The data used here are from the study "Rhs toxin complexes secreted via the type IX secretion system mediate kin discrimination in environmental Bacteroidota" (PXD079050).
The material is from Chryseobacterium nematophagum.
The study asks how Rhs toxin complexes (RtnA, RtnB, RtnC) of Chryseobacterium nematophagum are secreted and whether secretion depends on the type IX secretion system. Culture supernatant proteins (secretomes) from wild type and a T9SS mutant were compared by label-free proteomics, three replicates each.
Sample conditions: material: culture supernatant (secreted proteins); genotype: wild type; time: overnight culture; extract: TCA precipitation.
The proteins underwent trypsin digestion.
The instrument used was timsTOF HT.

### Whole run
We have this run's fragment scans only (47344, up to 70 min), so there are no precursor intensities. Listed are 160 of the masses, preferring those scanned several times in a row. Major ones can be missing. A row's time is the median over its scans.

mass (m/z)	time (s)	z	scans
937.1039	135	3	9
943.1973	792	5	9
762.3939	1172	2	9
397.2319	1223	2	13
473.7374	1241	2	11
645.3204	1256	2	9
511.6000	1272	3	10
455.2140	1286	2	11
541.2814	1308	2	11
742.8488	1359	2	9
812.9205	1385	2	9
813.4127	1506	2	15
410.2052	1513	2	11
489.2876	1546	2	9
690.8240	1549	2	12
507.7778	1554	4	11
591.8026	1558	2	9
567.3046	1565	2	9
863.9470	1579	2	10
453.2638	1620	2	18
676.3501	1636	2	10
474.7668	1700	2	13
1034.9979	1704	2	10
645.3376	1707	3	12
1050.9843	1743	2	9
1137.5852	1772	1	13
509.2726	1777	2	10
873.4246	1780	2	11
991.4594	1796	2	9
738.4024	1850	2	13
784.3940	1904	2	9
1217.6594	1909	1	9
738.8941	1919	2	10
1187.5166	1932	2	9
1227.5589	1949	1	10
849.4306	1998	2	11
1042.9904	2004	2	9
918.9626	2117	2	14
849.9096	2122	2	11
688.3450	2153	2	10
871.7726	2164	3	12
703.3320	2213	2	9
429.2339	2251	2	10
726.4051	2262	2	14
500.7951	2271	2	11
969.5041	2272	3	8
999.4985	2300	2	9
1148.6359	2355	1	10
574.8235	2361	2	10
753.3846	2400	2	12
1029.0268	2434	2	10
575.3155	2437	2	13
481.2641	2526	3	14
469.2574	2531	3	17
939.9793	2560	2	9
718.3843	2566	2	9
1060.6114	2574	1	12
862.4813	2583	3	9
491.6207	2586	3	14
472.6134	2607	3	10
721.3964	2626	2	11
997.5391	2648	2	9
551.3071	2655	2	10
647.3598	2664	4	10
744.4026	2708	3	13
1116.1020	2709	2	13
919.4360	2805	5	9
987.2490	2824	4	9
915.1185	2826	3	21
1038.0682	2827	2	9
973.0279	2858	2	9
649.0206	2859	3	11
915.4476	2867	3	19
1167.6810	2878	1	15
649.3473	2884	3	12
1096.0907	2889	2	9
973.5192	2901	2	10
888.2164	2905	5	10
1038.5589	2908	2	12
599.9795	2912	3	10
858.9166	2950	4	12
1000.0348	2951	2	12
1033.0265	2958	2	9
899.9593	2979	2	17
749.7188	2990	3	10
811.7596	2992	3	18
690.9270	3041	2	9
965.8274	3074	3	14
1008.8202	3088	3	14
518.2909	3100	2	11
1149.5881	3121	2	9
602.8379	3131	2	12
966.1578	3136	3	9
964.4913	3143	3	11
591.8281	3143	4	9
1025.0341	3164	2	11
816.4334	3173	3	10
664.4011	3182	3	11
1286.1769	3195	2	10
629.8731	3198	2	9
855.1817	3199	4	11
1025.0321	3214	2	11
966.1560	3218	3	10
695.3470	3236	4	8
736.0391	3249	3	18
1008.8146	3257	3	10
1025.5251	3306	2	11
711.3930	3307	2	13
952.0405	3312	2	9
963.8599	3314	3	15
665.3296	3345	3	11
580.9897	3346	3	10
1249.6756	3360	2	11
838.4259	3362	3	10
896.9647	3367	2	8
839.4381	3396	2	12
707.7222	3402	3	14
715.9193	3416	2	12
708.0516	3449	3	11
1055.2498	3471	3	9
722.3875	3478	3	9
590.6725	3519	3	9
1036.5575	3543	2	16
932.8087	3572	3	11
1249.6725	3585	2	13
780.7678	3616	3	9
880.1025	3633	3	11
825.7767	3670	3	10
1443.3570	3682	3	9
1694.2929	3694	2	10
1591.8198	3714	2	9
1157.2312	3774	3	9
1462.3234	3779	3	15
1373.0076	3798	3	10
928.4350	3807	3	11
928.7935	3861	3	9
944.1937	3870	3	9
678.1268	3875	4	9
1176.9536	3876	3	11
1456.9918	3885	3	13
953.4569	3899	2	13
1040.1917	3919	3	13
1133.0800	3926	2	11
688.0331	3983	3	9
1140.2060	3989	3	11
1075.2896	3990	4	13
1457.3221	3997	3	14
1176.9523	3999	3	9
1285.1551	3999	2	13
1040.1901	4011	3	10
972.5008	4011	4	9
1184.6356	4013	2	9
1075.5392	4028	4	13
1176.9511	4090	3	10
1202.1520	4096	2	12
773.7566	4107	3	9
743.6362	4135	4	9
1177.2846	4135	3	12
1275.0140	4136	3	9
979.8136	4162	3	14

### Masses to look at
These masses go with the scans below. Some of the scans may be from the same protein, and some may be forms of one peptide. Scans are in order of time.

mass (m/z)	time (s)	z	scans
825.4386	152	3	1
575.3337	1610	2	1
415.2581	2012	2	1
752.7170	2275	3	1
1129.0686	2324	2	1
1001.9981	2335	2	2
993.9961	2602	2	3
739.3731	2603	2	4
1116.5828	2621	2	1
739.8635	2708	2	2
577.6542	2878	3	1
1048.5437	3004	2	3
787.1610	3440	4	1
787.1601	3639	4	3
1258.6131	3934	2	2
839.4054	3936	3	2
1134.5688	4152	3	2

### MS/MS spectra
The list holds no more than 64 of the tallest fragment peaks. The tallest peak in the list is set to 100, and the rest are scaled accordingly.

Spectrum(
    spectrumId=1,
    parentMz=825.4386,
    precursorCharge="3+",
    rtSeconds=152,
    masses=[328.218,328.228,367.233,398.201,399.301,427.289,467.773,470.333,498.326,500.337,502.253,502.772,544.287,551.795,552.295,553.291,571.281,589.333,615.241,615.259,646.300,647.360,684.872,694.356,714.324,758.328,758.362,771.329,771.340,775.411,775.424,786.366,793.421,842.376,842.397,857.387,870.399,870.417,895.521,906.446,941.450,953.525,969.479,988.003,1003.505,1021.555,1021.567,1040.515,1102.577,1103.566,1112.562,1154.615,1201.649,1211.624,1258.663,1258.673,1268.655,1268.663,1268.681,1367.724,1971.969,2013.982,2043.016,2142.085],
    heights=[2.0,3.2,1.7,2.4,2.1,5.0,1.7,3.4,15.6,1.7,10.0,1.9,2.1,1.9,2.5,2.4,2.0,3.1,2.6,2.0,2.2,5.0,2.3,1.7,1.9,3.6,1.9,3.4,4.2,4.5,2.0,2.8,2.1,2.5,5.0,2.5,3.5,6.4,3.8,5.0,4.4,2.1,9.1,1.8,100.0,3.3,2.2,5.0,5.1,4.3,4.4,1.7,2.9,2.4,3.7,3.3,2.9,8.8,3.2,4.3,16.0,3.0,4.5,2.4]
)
Sequences that fit: no confident match

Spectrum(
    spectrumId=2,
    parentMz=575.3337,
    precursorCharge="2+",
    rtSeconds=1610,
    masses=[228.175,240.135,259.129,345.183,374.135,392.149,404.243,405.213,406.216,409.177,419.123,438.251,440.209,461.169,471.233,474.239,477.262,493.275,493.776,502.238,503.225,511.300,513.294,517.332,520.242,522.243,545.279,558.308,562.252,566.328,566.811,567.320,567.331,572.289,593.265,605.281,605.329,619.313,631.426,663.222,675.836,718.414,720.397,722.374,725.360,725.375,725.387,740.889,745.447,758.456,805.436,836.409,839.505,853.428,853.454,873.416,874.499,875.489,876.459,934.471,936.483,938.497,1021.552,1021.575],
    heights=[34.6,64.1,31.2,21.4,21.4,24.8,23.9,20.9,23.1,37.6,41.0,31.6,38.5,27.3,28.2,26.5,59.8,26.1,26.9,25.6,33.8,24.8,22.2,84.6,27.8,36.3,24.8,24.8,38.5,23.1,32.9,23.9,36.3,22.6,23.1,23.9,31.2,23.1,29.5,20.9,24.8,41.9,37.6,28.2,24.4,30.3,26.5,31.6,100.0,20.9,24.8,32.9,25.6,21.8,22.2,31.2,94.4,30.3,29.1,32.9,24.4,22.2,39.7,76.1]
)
Sequences that fit: {"KFEDLIKEK": 0.98}
From: Small ribosomal subunit protein bS6 (rpsF, A0A3M7L809)
Ions assigned:
404.243,y3
517.332,y4
745.447,y6
1021.552,y8
405.213,b3
520.242,b4
874.499,b7
259.129,y2-NH3
493.275,b8-H2O²⁺
566.328,precursor-H2O²⁺
566.811,precursor-NH3²⁺
493.776,b8-H2O²⁺ M+1

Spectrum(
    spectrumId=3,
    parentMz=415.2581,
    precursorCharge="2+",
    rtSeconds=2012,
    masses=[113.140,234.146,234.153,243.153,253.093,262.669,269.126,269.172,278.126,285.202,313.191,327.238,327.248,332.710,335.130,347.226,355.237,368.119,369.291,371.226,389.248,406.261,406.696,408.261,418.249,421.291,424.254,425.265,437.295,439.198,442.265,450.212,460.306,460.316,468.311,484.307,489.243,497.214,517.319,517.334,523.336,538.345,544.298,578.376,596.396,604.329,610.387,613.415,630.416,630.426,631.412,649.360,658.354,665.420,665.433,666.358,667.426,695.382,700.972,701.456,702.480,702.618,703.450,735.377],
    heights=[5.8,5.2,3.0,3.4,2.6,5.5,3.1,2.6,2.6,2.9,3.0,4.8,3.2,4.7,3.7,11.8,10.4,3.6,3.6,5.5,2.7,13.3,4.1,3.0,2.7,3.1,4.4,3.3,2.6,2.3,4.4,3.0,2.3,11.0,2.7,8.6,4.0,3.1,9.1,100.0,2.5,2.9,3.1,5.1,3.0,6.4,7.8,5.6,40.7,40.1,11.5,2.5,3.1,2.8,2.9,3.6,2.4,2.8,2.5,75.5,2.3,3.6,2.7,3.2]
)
Sequences that fit: {"GAALGLLSK": 0.99}
From: RagB/SusD family nutrient uptake outer membrane protein (D1632_13010, A0A3M7L919)
Ions assigned:
234.146,y2
347.226,y3
460.316,y4
517.334,y5
630.416,y6
701.456,y7
313.191,b4
578.376,b7-H2O
406.261,precursor-H2O²⁺
355.237,int. ALGL
371.226,int. GLLS

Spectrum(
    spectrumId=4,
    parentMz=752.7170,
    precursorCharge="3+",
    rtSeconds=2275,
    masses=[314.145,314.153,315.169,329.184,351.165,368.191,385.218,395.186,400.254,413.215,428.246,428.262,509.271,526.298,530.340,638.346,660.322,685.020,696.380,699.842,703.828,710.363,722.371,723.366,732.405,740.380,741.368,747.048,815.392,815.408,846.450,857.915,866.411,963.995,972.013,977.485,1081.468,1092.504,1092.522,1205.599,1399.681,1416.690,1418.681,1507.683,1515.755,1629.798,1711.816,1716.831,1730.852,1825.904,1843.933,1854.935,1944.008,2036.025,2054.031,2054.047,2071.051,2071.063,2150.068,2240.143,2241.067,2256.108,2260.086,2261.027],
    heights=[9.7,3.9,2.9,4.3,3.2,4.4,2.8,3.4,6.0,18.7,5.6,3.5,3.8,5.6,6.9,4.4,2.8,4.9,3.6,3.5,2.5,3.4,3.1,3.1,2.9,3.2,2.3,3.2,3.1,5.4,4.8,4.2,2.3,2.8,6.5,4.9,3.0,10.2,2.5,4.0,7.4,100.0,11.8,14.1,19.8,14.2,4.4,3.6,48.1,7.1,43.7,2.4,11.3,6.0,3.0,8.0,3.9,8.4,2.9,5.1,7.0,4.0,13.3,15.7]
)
Sequences that fit: {"ANQVITNVPNIDMNSDLKNR": 0.99}
From: RagB/SusD family nutrient uptake outer membrane protein (D1632_13010, A0A3M7L919)
Ions assigned:
530.340,y4
732.405,y6
846.450,y7
977.485,y8
1092.504,y9
1205.599,y10
660.322,y11²⁺
1416.690,y12
1515.755,y13
1629.798,y14
815.408,y14²⁺
1730.852,y15
1843.933,y16
972.013,y17²⁺
2071.063,y18
314.145,b3
413.215,b4
526.298,b5
1399.681,y12-NH3
699.842,y12-H2O²⁺
1825.904,y16-H2O
2054.031,y18-NH3
509.271,b5-NH3
723.366,b7-H2O
385.218,a4
747.048,precursor-NH3³⁺
315.169,int. TNV
329.184,int. ITN

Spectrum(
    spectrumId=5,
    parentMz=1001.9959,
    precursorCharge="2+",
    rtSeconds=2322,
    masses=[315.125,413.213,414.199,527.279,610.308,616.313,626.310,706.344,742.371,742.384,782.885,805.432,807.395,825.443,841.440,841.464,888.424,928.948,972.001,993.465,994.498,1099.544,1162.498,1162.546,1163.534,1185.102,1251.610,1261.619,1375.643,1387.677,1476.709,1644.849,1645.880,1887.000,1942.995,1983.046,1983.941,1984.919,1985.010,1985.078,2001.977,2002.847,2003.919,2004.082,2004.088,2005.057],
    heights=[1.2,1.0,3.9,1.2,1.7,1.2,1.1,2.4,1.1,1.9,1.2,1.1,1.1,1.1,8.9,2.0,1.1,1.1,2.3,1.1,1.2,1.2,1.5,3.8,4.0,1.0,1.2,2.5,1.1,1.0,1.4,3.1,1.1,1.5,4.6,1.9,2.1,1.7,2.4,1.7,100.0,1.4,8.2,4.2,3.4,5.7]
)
Sequences that fit: {"ANQ(deam)VITNVPNIDM(ox)NSDLK": 0.50, "AN(deam)QVITNVPNIDM(ox)NSDLK": 0.40}
Same sequence; the site is what is uncertain.
From: RagB/SusD family nutrient uptake outer membrane protein (D1632_13010, A0A3M7L919)
Ions assigned for the first candidate:
1162.546,y10
1261.619,y11
1375.643,y12
1476.709,y13
315.125,b3
414.199,b4
527.279,b5
742.371,b7
841.440,b8
610.308,b6-H2O
993.465,precursor-NH3²⁺

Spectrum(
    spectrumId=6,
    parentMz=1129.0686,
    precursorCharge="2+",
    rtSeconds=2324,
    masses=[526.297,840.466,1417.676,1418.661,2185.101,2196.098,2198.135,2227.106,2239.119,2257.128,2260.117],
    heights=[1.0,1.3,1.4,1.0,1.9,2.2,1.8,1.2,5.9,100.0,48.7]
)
Sequences that fit: {"ANQVITNVPNIDMNSDLKN(deam)R": 0.20, "ANQVITNVPN(deam)IDMNSDLKNR": 0.20, "ANQVITNVPNIDMN(deam)SDLKNR": 0.10, "other": 0.50}
Same sequence; the site is what is uncertain.
From: RagB/SusD family nutrient uptake outer membrane protein (D1632_13010, A0A3M7L919), if the peptide is right
Ions assigned for the first candidate:
1417.676,y12
526.297,b5
840.466,b8
2257.128,precursor

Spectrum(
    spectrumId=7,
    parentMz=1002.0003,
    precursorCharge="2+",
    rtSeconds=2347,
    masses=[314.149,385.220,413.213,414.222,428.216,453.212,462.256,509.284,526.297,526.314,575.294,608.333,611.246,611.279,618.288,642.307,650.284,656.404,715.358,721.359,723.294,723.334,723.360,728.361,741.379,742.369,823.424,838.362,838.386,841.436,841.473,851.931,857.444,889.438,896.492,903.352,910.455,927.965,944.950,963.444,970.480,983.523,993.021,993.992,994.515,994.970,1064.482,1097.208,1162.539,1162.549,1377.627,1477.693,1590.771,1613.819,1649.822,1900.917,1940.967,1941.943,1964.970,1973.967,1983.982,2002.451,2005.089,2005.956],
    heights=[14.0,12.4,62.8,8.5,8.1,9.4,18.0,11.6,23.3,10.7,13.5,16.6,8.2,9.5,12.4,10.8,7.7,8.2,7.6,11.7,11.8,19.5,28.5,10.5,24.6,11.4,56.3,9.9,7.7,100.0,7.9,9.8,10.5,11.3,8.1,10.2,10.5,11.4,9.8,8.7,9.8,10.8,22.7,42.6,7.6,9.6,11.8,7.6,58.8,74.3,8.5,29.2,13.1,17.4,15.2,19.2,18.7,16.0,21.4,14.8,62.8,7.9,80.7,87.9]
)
Against scan 4, the neutral mass is about 253.14 Da lighter. The peaks in common include scan 4's b3, b4 and b5. Moved by the same mass: scan 4's y15 to 1477.693 (y13 here), y16 to 1590.771 (y14 here).
Sequences that fit: {"ANQVITN(deam)VPNIDM(ox)NSDLK": 0.90}
From: RagB/SusD family nutrient uptake outer membrane protein (D1632_13010, A0A3M7L919)
Ions assigned:
462.256,y4
723.334,y6
838.362,y7
1162.539,y10
1477.693,y13
1590.771,y14
314.149,b3
413.213,b4
526.297,b5
742.369,b7
841.436,b8
823.424,b8-H2O
385.220,a4

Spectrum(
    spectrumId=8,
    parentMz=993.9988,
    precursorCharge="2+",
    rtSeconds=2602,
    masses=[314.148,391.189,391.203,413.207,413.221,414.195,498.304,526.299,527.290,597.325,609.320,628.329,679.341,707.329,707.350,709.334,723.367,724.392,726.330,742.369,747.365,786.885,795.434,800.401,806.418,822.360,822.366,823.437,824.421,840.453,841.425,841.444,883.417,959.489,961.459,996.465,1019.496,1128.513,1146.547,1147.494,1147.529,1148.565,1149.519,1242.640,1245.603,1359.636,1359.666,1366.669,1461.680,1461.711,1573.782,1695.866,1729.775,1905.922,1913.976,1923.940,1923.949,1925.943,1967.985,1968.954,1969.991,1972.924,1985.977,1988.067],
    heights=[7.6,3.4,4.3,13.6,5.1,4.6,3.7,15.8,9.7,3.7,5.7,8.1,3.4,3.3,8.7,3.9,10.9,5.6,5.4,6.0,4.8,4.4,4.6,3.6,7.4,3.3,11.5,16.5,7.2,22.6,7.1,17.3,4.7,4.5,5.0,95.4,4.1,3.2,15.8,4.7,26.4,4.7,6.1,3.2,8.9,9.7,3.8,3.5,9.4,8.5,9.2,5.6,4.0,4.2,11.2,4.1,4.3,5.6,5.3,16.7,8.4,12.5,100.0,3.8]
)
Sequences that fit: {"ANQ(deam)VITNVPNIDMNSDLK": 0.30, "AN(deam)QVITNVPNIDMNSDLK": 0.25, "ANQVITN(deam)VPNIDMNSDLK": 0.10, "other": 0.35}
Same sequence; the site is what is uncertain.
From: RagB/SusD family nutrient uptake outer membrane protein (D1632_13010, A0A3M7L919), if the peptide is right
Ions assigned for the first candidate:
707.329,y6
822.366,y7
1146.547,y10
1245.603,y11
1359.666,y12
1573.782,y14
414.195,b4
527.290,b5
628.329,b6
742.369,b7
841.444,b8
1128.513,y10-H2O
823.437,b8-H2O
824.421,b8-NH3

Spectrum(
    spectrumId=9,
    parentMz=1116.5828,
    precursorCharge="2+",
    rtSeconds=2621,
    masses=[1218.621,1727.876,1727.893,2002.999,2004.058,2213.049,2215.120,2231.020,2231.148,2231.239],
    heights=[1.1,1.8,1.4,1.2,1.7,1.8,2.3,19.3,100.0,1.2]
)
Sequences that fit: unassigned

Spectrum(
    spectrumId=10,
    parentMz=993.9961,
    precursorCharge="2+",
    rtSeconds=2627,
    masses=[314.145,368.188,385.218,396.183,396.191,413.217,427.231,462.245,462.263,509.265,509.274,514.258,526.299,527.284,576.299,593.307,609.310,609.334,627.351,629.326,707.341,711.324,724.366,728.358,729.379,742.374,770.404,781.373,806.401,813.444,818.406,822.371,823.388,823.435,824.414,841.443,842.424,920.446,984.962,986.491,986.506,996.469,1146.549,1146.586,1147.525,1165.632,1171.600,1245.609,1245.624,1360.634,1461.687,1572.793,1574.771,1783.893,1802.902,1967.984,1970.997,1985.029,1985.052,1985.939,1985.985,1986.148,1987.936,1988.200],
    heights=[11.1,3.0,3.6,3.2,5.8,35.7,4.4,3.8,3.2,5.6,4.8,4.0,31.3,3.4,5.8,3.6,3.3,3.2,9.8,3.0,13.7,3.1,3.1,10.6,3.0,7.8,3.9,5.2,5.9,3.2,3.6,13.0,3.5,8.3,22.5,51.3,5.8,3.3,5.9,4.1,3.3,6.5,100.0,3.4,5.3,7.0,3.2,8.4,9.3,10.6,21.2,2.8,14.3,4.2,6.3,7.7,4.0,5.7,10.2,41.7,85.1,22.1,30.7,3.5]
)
Against scan 7, the neutral mass is about 16.01 Da lighter. Shared peaks include that scan's b3, b4, b5, b7, b8 and y4. Shifted by that mass: that scan's y6 to 707.341, y7 to 822.371, y10 to 1146.549, y13 to 1461.687, y14 to 1574.771.
Sequences that fit: {"ANQVITN(deam)VPNIDMNSDLK": 0.99}
From: RagB/SusD family nutrient uptake outer membrane protein (D1632_13010, A0A3M7L919)
Ions assigned:
462.263,y4
576.299,y5
707.341,y6
822.371,y7
1146.549,y10
1245.609,y11
1360.634,y12
1461.687,y13
1574.771,y14
314.145,b3
413.217,b4
526.299,b5
627.351,b6
742.374,b7
841.443,b8
1165.632,b11
1783.893,y16-H2O
396.191,b4-NH3
509.274,b5-NH3
609.334,b6-H2O
724.366,b7-H2O
823.435,b8-H2O
824.414,b8-NH3
385.218,a4
813.444,a8

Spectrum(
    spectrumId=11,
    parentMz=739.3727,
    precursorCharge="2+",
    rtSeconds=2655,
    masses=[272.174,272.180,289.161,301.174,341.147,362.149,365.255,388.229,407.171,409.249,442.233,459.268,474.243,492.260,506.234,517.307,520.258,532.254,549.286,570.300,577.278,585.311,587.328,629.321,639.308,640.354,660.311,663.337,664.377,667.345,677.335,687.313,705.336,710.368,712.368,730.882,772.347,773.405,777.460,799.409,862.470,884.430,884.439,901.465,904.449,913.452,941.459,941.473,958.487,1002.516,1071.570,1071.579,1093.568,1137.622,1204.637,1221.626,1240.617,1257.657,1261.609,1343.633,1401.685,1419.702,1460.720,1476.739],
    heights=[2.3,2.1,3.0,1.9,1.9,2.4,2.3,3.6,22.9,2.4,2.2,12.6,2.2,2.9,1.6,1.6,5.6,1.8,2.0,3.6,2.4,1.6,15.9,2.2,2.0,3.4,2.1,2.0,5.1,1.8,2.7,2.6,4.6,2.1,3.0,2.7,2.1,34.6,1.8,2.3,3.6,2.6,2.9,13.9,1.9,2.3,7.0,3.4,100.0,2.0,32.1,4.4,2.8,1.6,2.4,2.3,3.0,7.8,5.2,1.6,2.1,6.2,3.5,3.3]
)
Sequences that fit: {"GYWIGQWQAVNR": 0.99}
From: RagB/SusD family nutrient uptake outer membrane protein (D1632_13010, A0A3M7L919)
Ions assigned:
289.161,y2
388.229,y3
459.268,y4
587.328,y5
773.405,y6
901.465,y7
958.487,y8
1071.570,y9
1257.657,y10
407.171,b3
520.258,b4
577.278,b5
705.336,b6
570.300,y5-NH3
884.439,y7-NH3
941.459,y8-NH3
1240.617,y10-NH3
492.260,a4
549.286,a5

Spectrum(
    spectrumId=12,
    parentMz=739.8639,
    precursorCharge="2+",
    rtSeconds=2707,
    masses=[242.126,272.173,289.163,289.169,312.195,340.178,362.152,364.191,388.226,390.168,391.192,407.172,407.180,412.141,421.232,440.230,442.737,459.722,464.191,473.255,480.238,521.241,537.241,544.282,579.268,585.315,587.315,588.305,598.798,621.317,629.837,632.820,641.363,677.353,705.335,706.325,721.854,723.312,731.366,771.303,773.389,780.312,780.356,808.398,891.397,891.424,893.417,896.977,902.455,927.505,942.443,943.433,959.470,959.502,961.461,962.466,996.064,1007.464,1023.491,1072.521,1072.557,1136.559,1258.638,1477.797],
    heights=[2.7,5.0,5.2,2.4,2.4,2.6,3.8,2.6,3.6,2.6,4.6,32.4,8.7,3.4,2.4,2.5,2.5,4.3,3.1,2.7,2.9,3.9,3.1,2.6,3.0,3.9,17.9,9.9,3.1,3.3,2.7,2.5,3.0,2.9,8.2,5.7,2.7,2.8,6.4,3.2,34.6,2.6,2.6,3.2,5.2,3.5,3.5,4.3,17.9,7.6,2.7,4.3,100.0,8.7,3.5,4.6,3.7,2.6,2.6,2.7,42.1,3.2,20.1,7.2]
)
Compared with scan 11, the neutral mass is about 0.98 Da heavier. Shared peaks include that scan's b3, b6, y2 and y3. Moved by the same mass: scan 11's y5 to 588.305, y7 to 902.455, y8 to 959.470, y9 to 1072.557, y10 to 1258.638.
Sequences that fit: {"GYWIGQWQ(deam)AVNR": 0.95}
From: RagB/SusD family nutrient uptake outer membrane protein (D1632_13010, A0A3M7L919)
Ions assigned:
289.163,y2
388.226,y3
588.305,y5
902.455,y7
959.470,y8
480.238,y8²⁺
1072.557,y9
1258.638,y10
407.172,b3
705.335,b6
891.424,b7
942.443,y8-NH3

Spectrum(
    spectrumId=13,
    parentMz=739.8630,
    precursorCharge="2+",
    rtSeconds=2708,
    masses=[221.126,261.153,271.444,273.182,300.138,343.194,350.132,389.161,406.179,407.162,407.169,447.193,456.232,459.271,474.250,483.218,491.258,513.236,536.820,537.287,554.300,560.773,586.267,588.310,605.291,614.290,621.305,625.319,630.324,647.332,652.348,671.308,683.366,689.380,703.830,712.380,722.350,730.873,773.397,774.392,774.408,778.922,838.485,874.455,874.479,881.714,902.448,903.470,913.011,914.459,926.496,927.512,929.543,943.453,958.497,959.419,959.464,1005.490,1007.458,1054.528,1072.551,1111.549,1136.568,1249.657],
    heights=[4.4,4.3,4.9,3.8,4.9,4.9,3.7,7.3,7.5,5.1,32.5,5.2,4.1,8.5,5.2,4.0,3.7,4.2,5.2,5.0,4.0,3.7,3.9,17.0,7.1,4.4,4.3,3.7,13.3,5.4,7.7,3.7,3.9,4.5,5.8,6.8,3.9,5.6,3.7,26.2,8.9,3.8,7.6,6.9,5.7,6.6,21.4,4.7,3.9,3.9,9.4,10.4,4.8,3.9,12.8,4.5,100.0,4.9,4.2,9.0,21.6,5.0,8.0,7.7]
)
The same precursor as scan 12 and at about the same time. Recurring here: that scan's b3, y5, y7, y8 and y9.
Sequences that fit: {"GYWIGQWQ(deam)AVNR": 0.95}
From: RagB/SusD family nutrient uptake outer membrane protein (D1632_13010, A0A3M7L919)
Ions assigned:
459.271,y4
588.310,y5
774.392,y6
902.448,y7
959.464,y8
1072.551,y9
407.169,b3
621.305,y10-NH3²⁺
389.161,b3-H2O

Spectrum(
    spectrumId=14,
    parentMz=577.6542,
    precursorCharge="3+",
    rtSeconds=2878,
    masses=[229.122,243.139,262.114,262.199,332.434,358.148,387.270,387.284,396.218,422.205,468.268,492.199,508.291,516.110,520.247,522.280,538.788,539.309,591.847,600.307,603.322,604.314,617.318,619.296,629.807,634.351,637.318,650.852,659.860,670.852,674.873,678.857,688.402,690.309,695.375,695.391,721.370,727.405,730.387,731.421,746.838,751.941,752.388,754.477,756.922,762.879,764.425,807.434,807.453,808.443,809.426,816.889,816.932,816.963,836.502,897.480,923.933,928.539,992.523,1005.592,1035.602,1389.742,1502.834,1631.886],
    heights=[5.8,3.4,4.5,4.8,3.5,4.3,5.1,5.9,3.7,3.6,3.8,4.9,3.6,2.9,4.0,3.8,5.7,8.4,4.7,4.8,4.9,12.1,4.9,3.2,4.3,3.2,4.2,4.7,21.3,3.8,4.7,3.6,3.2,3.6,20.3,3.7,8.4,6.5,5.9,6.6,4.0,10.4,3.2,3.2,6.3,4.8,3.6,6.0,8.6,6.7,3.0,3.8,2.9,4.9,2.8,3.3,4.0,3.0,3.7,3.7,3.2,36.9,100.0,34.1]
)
Sequences that fit: {"VELALEGDRFVDLVR": 0.99}
From: RagB/SusD family nutrient uptake outer membrane protein (D1632_13010, A0A3M7L919)
Ions assigned:
387.270,y3
538.788,y9²⁺
603.322,y10²⁺
659.860,y11²⁺
1389.742,y12
695.375,y12²⁺
1502.834,y13
1631.886,y14
229.122,b2
243.139,y4-NH3²⁺
731.421,y6-NH3
650.852,y11-H2O²⁺
807.434,y14-H2O²⁺

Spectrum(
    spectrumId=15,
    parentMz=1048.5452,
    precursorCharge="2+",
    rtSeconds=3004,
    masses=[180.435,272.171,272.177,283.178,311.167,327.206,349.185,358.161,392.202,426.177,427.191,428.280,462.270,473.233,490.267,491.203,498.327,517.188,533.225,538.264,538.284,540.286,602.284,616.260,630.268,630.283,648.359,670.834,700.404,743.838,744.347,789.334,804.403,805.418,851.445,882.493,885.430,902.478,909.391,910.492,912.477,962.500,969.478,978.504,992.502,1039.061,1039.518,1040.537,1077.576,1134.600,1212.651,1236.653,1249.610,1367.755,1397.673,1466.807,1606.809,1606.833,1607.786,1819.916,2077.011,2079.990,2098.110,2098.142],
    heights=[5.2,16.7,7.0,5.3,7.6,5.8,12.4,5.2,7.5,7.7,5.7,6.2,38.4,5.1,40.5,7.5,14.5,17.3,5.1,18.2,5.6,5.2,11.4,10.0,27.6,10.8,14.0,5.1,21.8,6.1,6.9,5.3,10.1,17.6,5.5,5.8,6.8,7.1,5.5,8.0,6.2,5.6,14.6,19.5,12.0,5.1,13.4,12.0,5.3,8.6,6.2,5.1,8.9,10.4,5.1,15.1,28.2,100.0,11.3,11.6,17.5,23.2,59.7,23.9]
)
Sequences that fit: {"IYGGVPIFDGVQSNYTIPR": 0.90}
From: RagB/SusD family nutrient uptake outer membrane protein (D1632_13010, A0A3M7L919)
Ions assigned:
272.171,y2
978.504,y8
1077.576,y9
1134.600,y10
1249.610,y11
1606.833,y14
1819.916,y17
490.267,b5
700.404,b7
962.500,b9
462.270,a5
1039.518,precursor-H2O²⁺

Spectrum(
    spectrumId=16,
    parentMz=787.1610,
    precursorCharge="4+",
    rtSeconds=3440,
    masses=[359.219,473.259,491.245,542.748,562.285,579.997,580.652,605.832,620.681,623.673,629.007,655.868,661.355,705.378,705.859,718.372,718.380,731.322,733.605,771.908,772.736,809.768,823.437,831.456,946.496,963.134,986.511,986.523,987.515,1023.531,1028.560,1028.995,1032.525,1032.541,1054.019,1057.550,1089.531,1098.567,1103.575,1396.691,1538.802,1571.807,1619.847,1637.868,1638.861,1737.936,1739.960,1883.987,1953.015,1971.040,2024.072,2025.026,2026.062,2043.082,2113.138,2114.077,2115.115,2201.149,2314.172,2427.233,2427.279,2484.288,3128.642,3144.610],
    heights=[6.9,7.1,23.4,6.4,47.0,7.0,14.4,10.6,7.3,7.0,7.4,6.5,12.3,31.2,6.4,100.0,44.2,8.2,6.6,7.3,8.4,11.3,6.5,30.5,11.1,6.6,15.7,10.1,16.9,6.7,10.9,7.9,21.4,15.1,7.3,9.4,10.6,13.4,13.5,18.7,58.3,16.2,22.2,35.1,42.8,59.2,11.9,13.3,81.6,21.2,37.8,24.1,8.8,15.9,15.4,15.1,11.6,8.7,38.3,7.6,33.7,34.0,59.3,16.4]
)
Sequences that fit: {"IKPSTVHSAFQIDNVVFSAASNLGVADQTK as its M+1 isotope": 0.90}
From: T9SS C-terminal target domain-containing protein (D1632_13150, A0A3M7L997)
Ions assigned:
491.245,y4
562.285,y5
661.355,y6
718.372,y7
831.456,y8
473.259,y9²⁺
1032.525,y10
1103.575,y11
1538.802,b14
1637.868,b15
1883.987,b17
1971.040,b18
2113.138,b20
2314.172,b22
2427.279,b23
809.768,b23³⁺
2484.288,b24
1619.847,b15-H2O
1953.015,b18-H2O
2024.072,b19-H2O
2025.026,b19-NH3
1638.861,b15 M+1

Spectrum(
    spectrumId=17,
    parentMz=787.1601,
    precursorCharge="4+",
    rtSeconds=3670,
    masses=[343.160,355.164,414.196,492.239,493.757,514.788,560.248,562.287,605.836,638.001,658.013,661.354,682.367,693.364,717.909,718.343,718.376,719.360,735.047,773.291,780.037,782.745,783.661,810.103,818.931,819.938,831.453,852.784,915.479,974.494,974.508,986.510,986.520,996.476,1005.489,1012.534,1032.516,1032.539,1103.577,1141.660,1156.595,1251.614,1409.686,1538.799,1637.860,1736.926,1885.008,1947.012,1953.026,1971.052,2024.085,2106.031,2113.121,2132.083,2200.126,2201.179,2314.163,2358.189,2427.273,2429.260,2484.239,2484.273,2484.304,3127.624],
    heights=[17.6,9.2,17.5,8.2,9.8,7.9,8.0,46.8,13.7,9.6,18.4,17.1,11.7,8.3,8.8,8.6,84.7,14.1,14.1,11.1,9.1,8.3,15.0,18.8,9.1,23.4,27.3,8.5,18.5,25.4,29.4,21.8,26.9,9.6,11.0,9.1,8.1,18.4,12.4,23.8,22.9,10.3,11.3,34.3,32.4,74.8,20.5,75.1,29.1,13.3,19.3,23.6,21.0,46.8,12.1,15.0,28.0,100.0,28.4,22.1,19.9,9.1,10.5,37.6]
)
Sequences that fit: {"IKPSTVHSAFQIDNVVFSAASNLGVADQTK as its M+1 isotope": 0.90}
From: T9SS C-terminal target domain-containing protein (D1632_13150, A0A3M7L997)
Ions assigned:
562.287,y5
661.354,y6
718.376,y7
831.453,y8
1032.539,y10
1103.577,y11
1538.799,b14
1637.860,b15
1736.926,b16
1971.052,b18
2113.121,b20
2200.126,b21
2314.163,b22
2427.273,b23
2484.273,b24
1156.595,y12-H2O
1251.614,y24-NH3²⁺
1953.026,b18-H2O
2024.085,b19-H2O
1012.534,b19-H2O²⁺
343.160,int. IDN

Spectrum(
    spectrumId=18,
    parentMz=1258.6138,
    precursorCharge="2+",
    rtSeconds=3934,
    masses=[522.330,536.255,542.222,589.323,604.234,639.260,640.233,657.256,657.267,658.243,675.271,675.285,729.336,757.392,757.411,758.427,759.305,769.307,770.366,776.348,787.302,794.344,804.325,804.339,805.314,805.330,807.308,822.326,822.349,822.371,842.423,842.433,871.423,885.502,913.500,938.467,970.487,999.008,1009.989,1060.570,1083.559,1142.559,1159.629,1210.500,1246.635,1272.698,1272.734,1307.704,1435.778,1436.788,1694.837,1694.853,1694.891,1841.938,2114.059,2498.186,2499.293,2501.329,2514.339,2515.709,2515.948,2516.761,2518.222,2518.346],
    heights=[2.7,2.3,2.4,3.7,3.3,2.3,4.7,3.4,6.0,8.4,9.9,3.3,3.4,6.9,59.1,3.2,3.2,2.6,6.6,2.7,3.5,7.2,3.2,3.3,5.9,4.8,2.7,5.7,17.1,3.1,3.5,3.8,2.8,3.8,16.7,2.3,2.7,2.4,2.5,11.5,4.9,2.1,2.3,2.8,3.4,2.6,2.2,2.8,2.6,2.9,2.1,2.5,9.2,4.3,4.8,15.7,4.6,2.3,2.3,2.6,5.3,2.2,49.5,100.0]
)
Sequences that fit: {"SWENSAFPYQFVFGVPADDVIK": 0.90}
From: RagB/SusD family nutrient uptake outer membrane protein (D1632_13010, A0A3M7L919)
Ions assigned:
589.323,y5
757.411,y7
913.500,y9
1060.570,y10
1159.629,y11
1694.891,y15
1841.938,y16
2114.059,y19
604.234,b5
675.271,b6
822.349,b7
1210.500,b10
657.267,b6-H2O
658.243,b6-NH3
804.325,b7-H2O
805.314,b7-NH3
794.344,a7

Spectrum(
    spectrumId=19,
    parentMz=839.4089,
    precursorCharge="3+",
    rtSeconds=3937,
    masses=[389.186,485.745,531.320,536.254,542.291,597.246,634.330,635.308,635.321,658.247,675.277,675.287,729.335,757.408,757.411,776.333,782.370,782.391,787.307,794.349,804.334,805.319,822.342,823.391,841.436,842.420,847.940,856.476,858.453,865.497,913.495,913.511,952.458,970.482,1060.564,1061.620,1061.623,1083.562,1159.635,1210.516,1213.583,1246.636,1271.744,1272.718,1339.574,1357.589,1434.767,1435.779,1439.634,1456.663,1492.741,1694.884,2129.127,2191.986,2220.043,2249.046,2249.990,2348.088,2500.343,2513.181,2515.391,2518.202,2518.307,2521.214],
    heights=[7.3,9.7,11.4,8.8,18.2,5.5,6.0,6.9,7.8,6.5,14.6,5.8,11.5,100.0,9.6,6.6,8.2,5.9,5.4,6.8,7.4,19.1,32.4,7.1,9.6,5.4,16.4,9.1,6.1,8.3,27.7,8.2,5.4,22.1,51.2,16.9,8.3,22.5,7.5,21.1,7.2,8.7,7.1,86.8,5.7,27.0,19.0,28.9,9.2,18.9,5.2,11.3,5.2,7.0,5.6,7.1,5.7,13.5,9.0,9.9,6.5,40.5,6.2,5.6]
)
The same neutral mass as scan 18, at another charge and at about the same time. Shared peaks include that scan's b6, b7, b10, y7, y9, y10, y11 and y15.
Sequences that fit: {"SWENSAFPYQFVFGVPADDVIK": 0.90}
From: RagB/SusD family nutrient uptake outer membrane protein (D1632_13010, A0A3M7L919)
Ions assigned:
757.408,y7
856.476,y8
913.495,y9
1060.564,y10
1159.635,y11
1434.767,y13
1694.884,y15
847.940,y15²⁺
675.277,b6
822.342,b7
1210.516,b10
1357.589,b11
1456.663,b12
658.247,b6-NH3
804.334,b7-H2O
805.319,b7-NH3
1339.574,b11-H2O
1439.634,b12-NH3
794.349,a7
536.254,int. FPYQ
635.321,int. PYQFV
782.391,int. PYQFVF
1435.779,y13 M+1

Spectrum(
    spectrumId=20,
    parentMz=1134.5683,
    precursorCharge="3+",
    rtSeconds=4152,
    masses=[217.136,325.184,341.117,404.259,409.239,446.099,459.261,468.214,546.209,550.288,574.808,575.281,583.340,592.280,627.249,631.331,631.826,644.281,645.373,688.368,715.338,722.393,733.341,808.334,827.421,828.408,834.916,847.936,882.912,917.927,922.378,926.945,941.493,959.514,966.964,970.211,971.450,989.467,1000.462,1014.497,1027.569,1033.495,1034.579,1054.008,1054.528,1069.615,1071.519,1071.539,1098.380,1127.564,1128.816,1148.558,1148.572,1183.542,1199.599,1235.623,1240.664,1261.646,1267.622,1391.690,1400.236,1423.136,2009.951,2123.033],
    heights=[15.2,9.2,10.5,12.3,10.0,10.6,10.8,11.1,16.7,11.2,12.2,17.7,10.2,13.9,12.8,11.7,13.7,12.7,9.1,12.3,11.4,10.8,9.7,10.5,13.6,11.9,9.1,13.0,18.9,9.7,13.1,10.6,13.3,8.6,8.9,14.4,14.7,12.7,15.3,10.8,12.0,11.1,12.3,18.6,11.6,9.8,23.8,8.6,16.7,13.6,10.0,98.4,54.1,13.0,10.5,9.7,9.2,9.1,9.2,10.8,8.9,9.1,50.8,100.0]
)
Sequences that fit: {"N(deam)SVDEVYNFIISDLTSAASILPQTYGAADLGR": 0.50, "other": 0.50}
From: RagB/SusD family nutrient uptake outer membrane protein (D1632_13010, A0A3M7L919), if the peptide is right
Ions assigned:
1148.572,y11
1261.646,y12
631.331,y12²⁺
1240.664,y24²⁺
546.209,b5
808.334,b7
922.378,b8
1033.495,y10-H2O
722.393,y14-H2O²⁺
2009.951,b19-H2O
2123.033,b20-H2O

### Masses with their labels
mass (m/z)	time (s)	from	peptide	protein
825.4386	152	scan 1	unlabelled	-
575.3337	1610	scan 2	KFEDLIKEK	rpsF
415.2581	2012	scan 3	GAALGLLSK	RagB/SusD family nutrient uptake outer membrane protein (A0A3M7L919)
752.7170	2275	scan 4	ANQVITNVPNIDMNSDLKNR	RagB/SusD family nutrient uptake outer membrane protein (A0A3M7L919)
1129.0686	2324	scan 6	ANQVITNVPNIDMNSDLKN(deam)R (only a guess)	RagB/SusD family nutrient uptake outer membrane protein (A0A3M7L919), if the peptide is right
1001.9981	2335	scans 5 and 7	ANQVITN(deam)VPNIDM(ox)NSDLK	RagB/SusD family nutrient uptake outer membrane protein (A0A3M7L919)
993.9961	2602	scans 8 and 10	ANQVITN(deam)VPNIDMNSDLK	RagB/SusD family nutrient uptake outer membrane protein (A0A3M7L919)
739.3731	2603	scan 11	GYWIGQWQAVNR	RagB/SusD family nutrient uptake outer membrane protein (A0A3M7L919)
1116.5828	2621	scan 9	unlabelled	-
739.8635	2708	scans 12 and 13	GYWIGQWQ(deam)AVNR	RagB/SusD family nutrient uptake outer membrane protein (A0A3M7L919)
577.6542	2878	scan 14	VELALEGDRFVDLVR	RagB/SusD family nutrient uptake outer membrane protein (A0A3M7L919)
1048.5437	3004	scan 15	IYGGVPIFDGVQSNYTIPR	RagB/SusD family nutrient uptake outer membrane protein (A0A3M7L919)
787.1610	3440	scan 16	IKPSTVHSAFQIDNVVFSAASNLGVADQTK as its M+1 isotope	T9SS C-terminal target domain-containing protein (A0A3M7L997)
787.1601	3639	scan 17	IKPSTVHSAFQIDNVVFSAASNLGVADQTK as its M+1 isotope	T9SS C-terminal target domain-containing protein (A0A3M7L997)
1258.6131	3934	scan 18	SWENSAFPYQFVFGVPADDVIK	RagB/SusD family nutrient uptake outer membrane protein (A0A3M7L919)
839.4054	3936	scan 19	SWENSAFPYQFVFGVPADDVIK	RagB/SusD family nutrient uptake outer membrane protein (A0A3M7L919)
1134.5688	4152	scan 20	N(deam)SVDEVYNFIISDLTSAASILPQTYGAADLGR (uncertain)	RagB/SusD family nutrient uptake outer membrane protein (A0A3M7L919), if the peptide is right

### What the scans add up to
- Scans 3, 4, 5, 7, 10, 11, 12, 13, 14, 15, 18 and 19: 7 peptides of RagB/SusD family nutrient uptake outer membrane protein (D1632_13010, A0A3M7L919). These scans cover residues 54-75, 102-133, 152-170, 206-214 and 416-430 of its 471 residues. Scans 6, 8 and 20 may belong here too.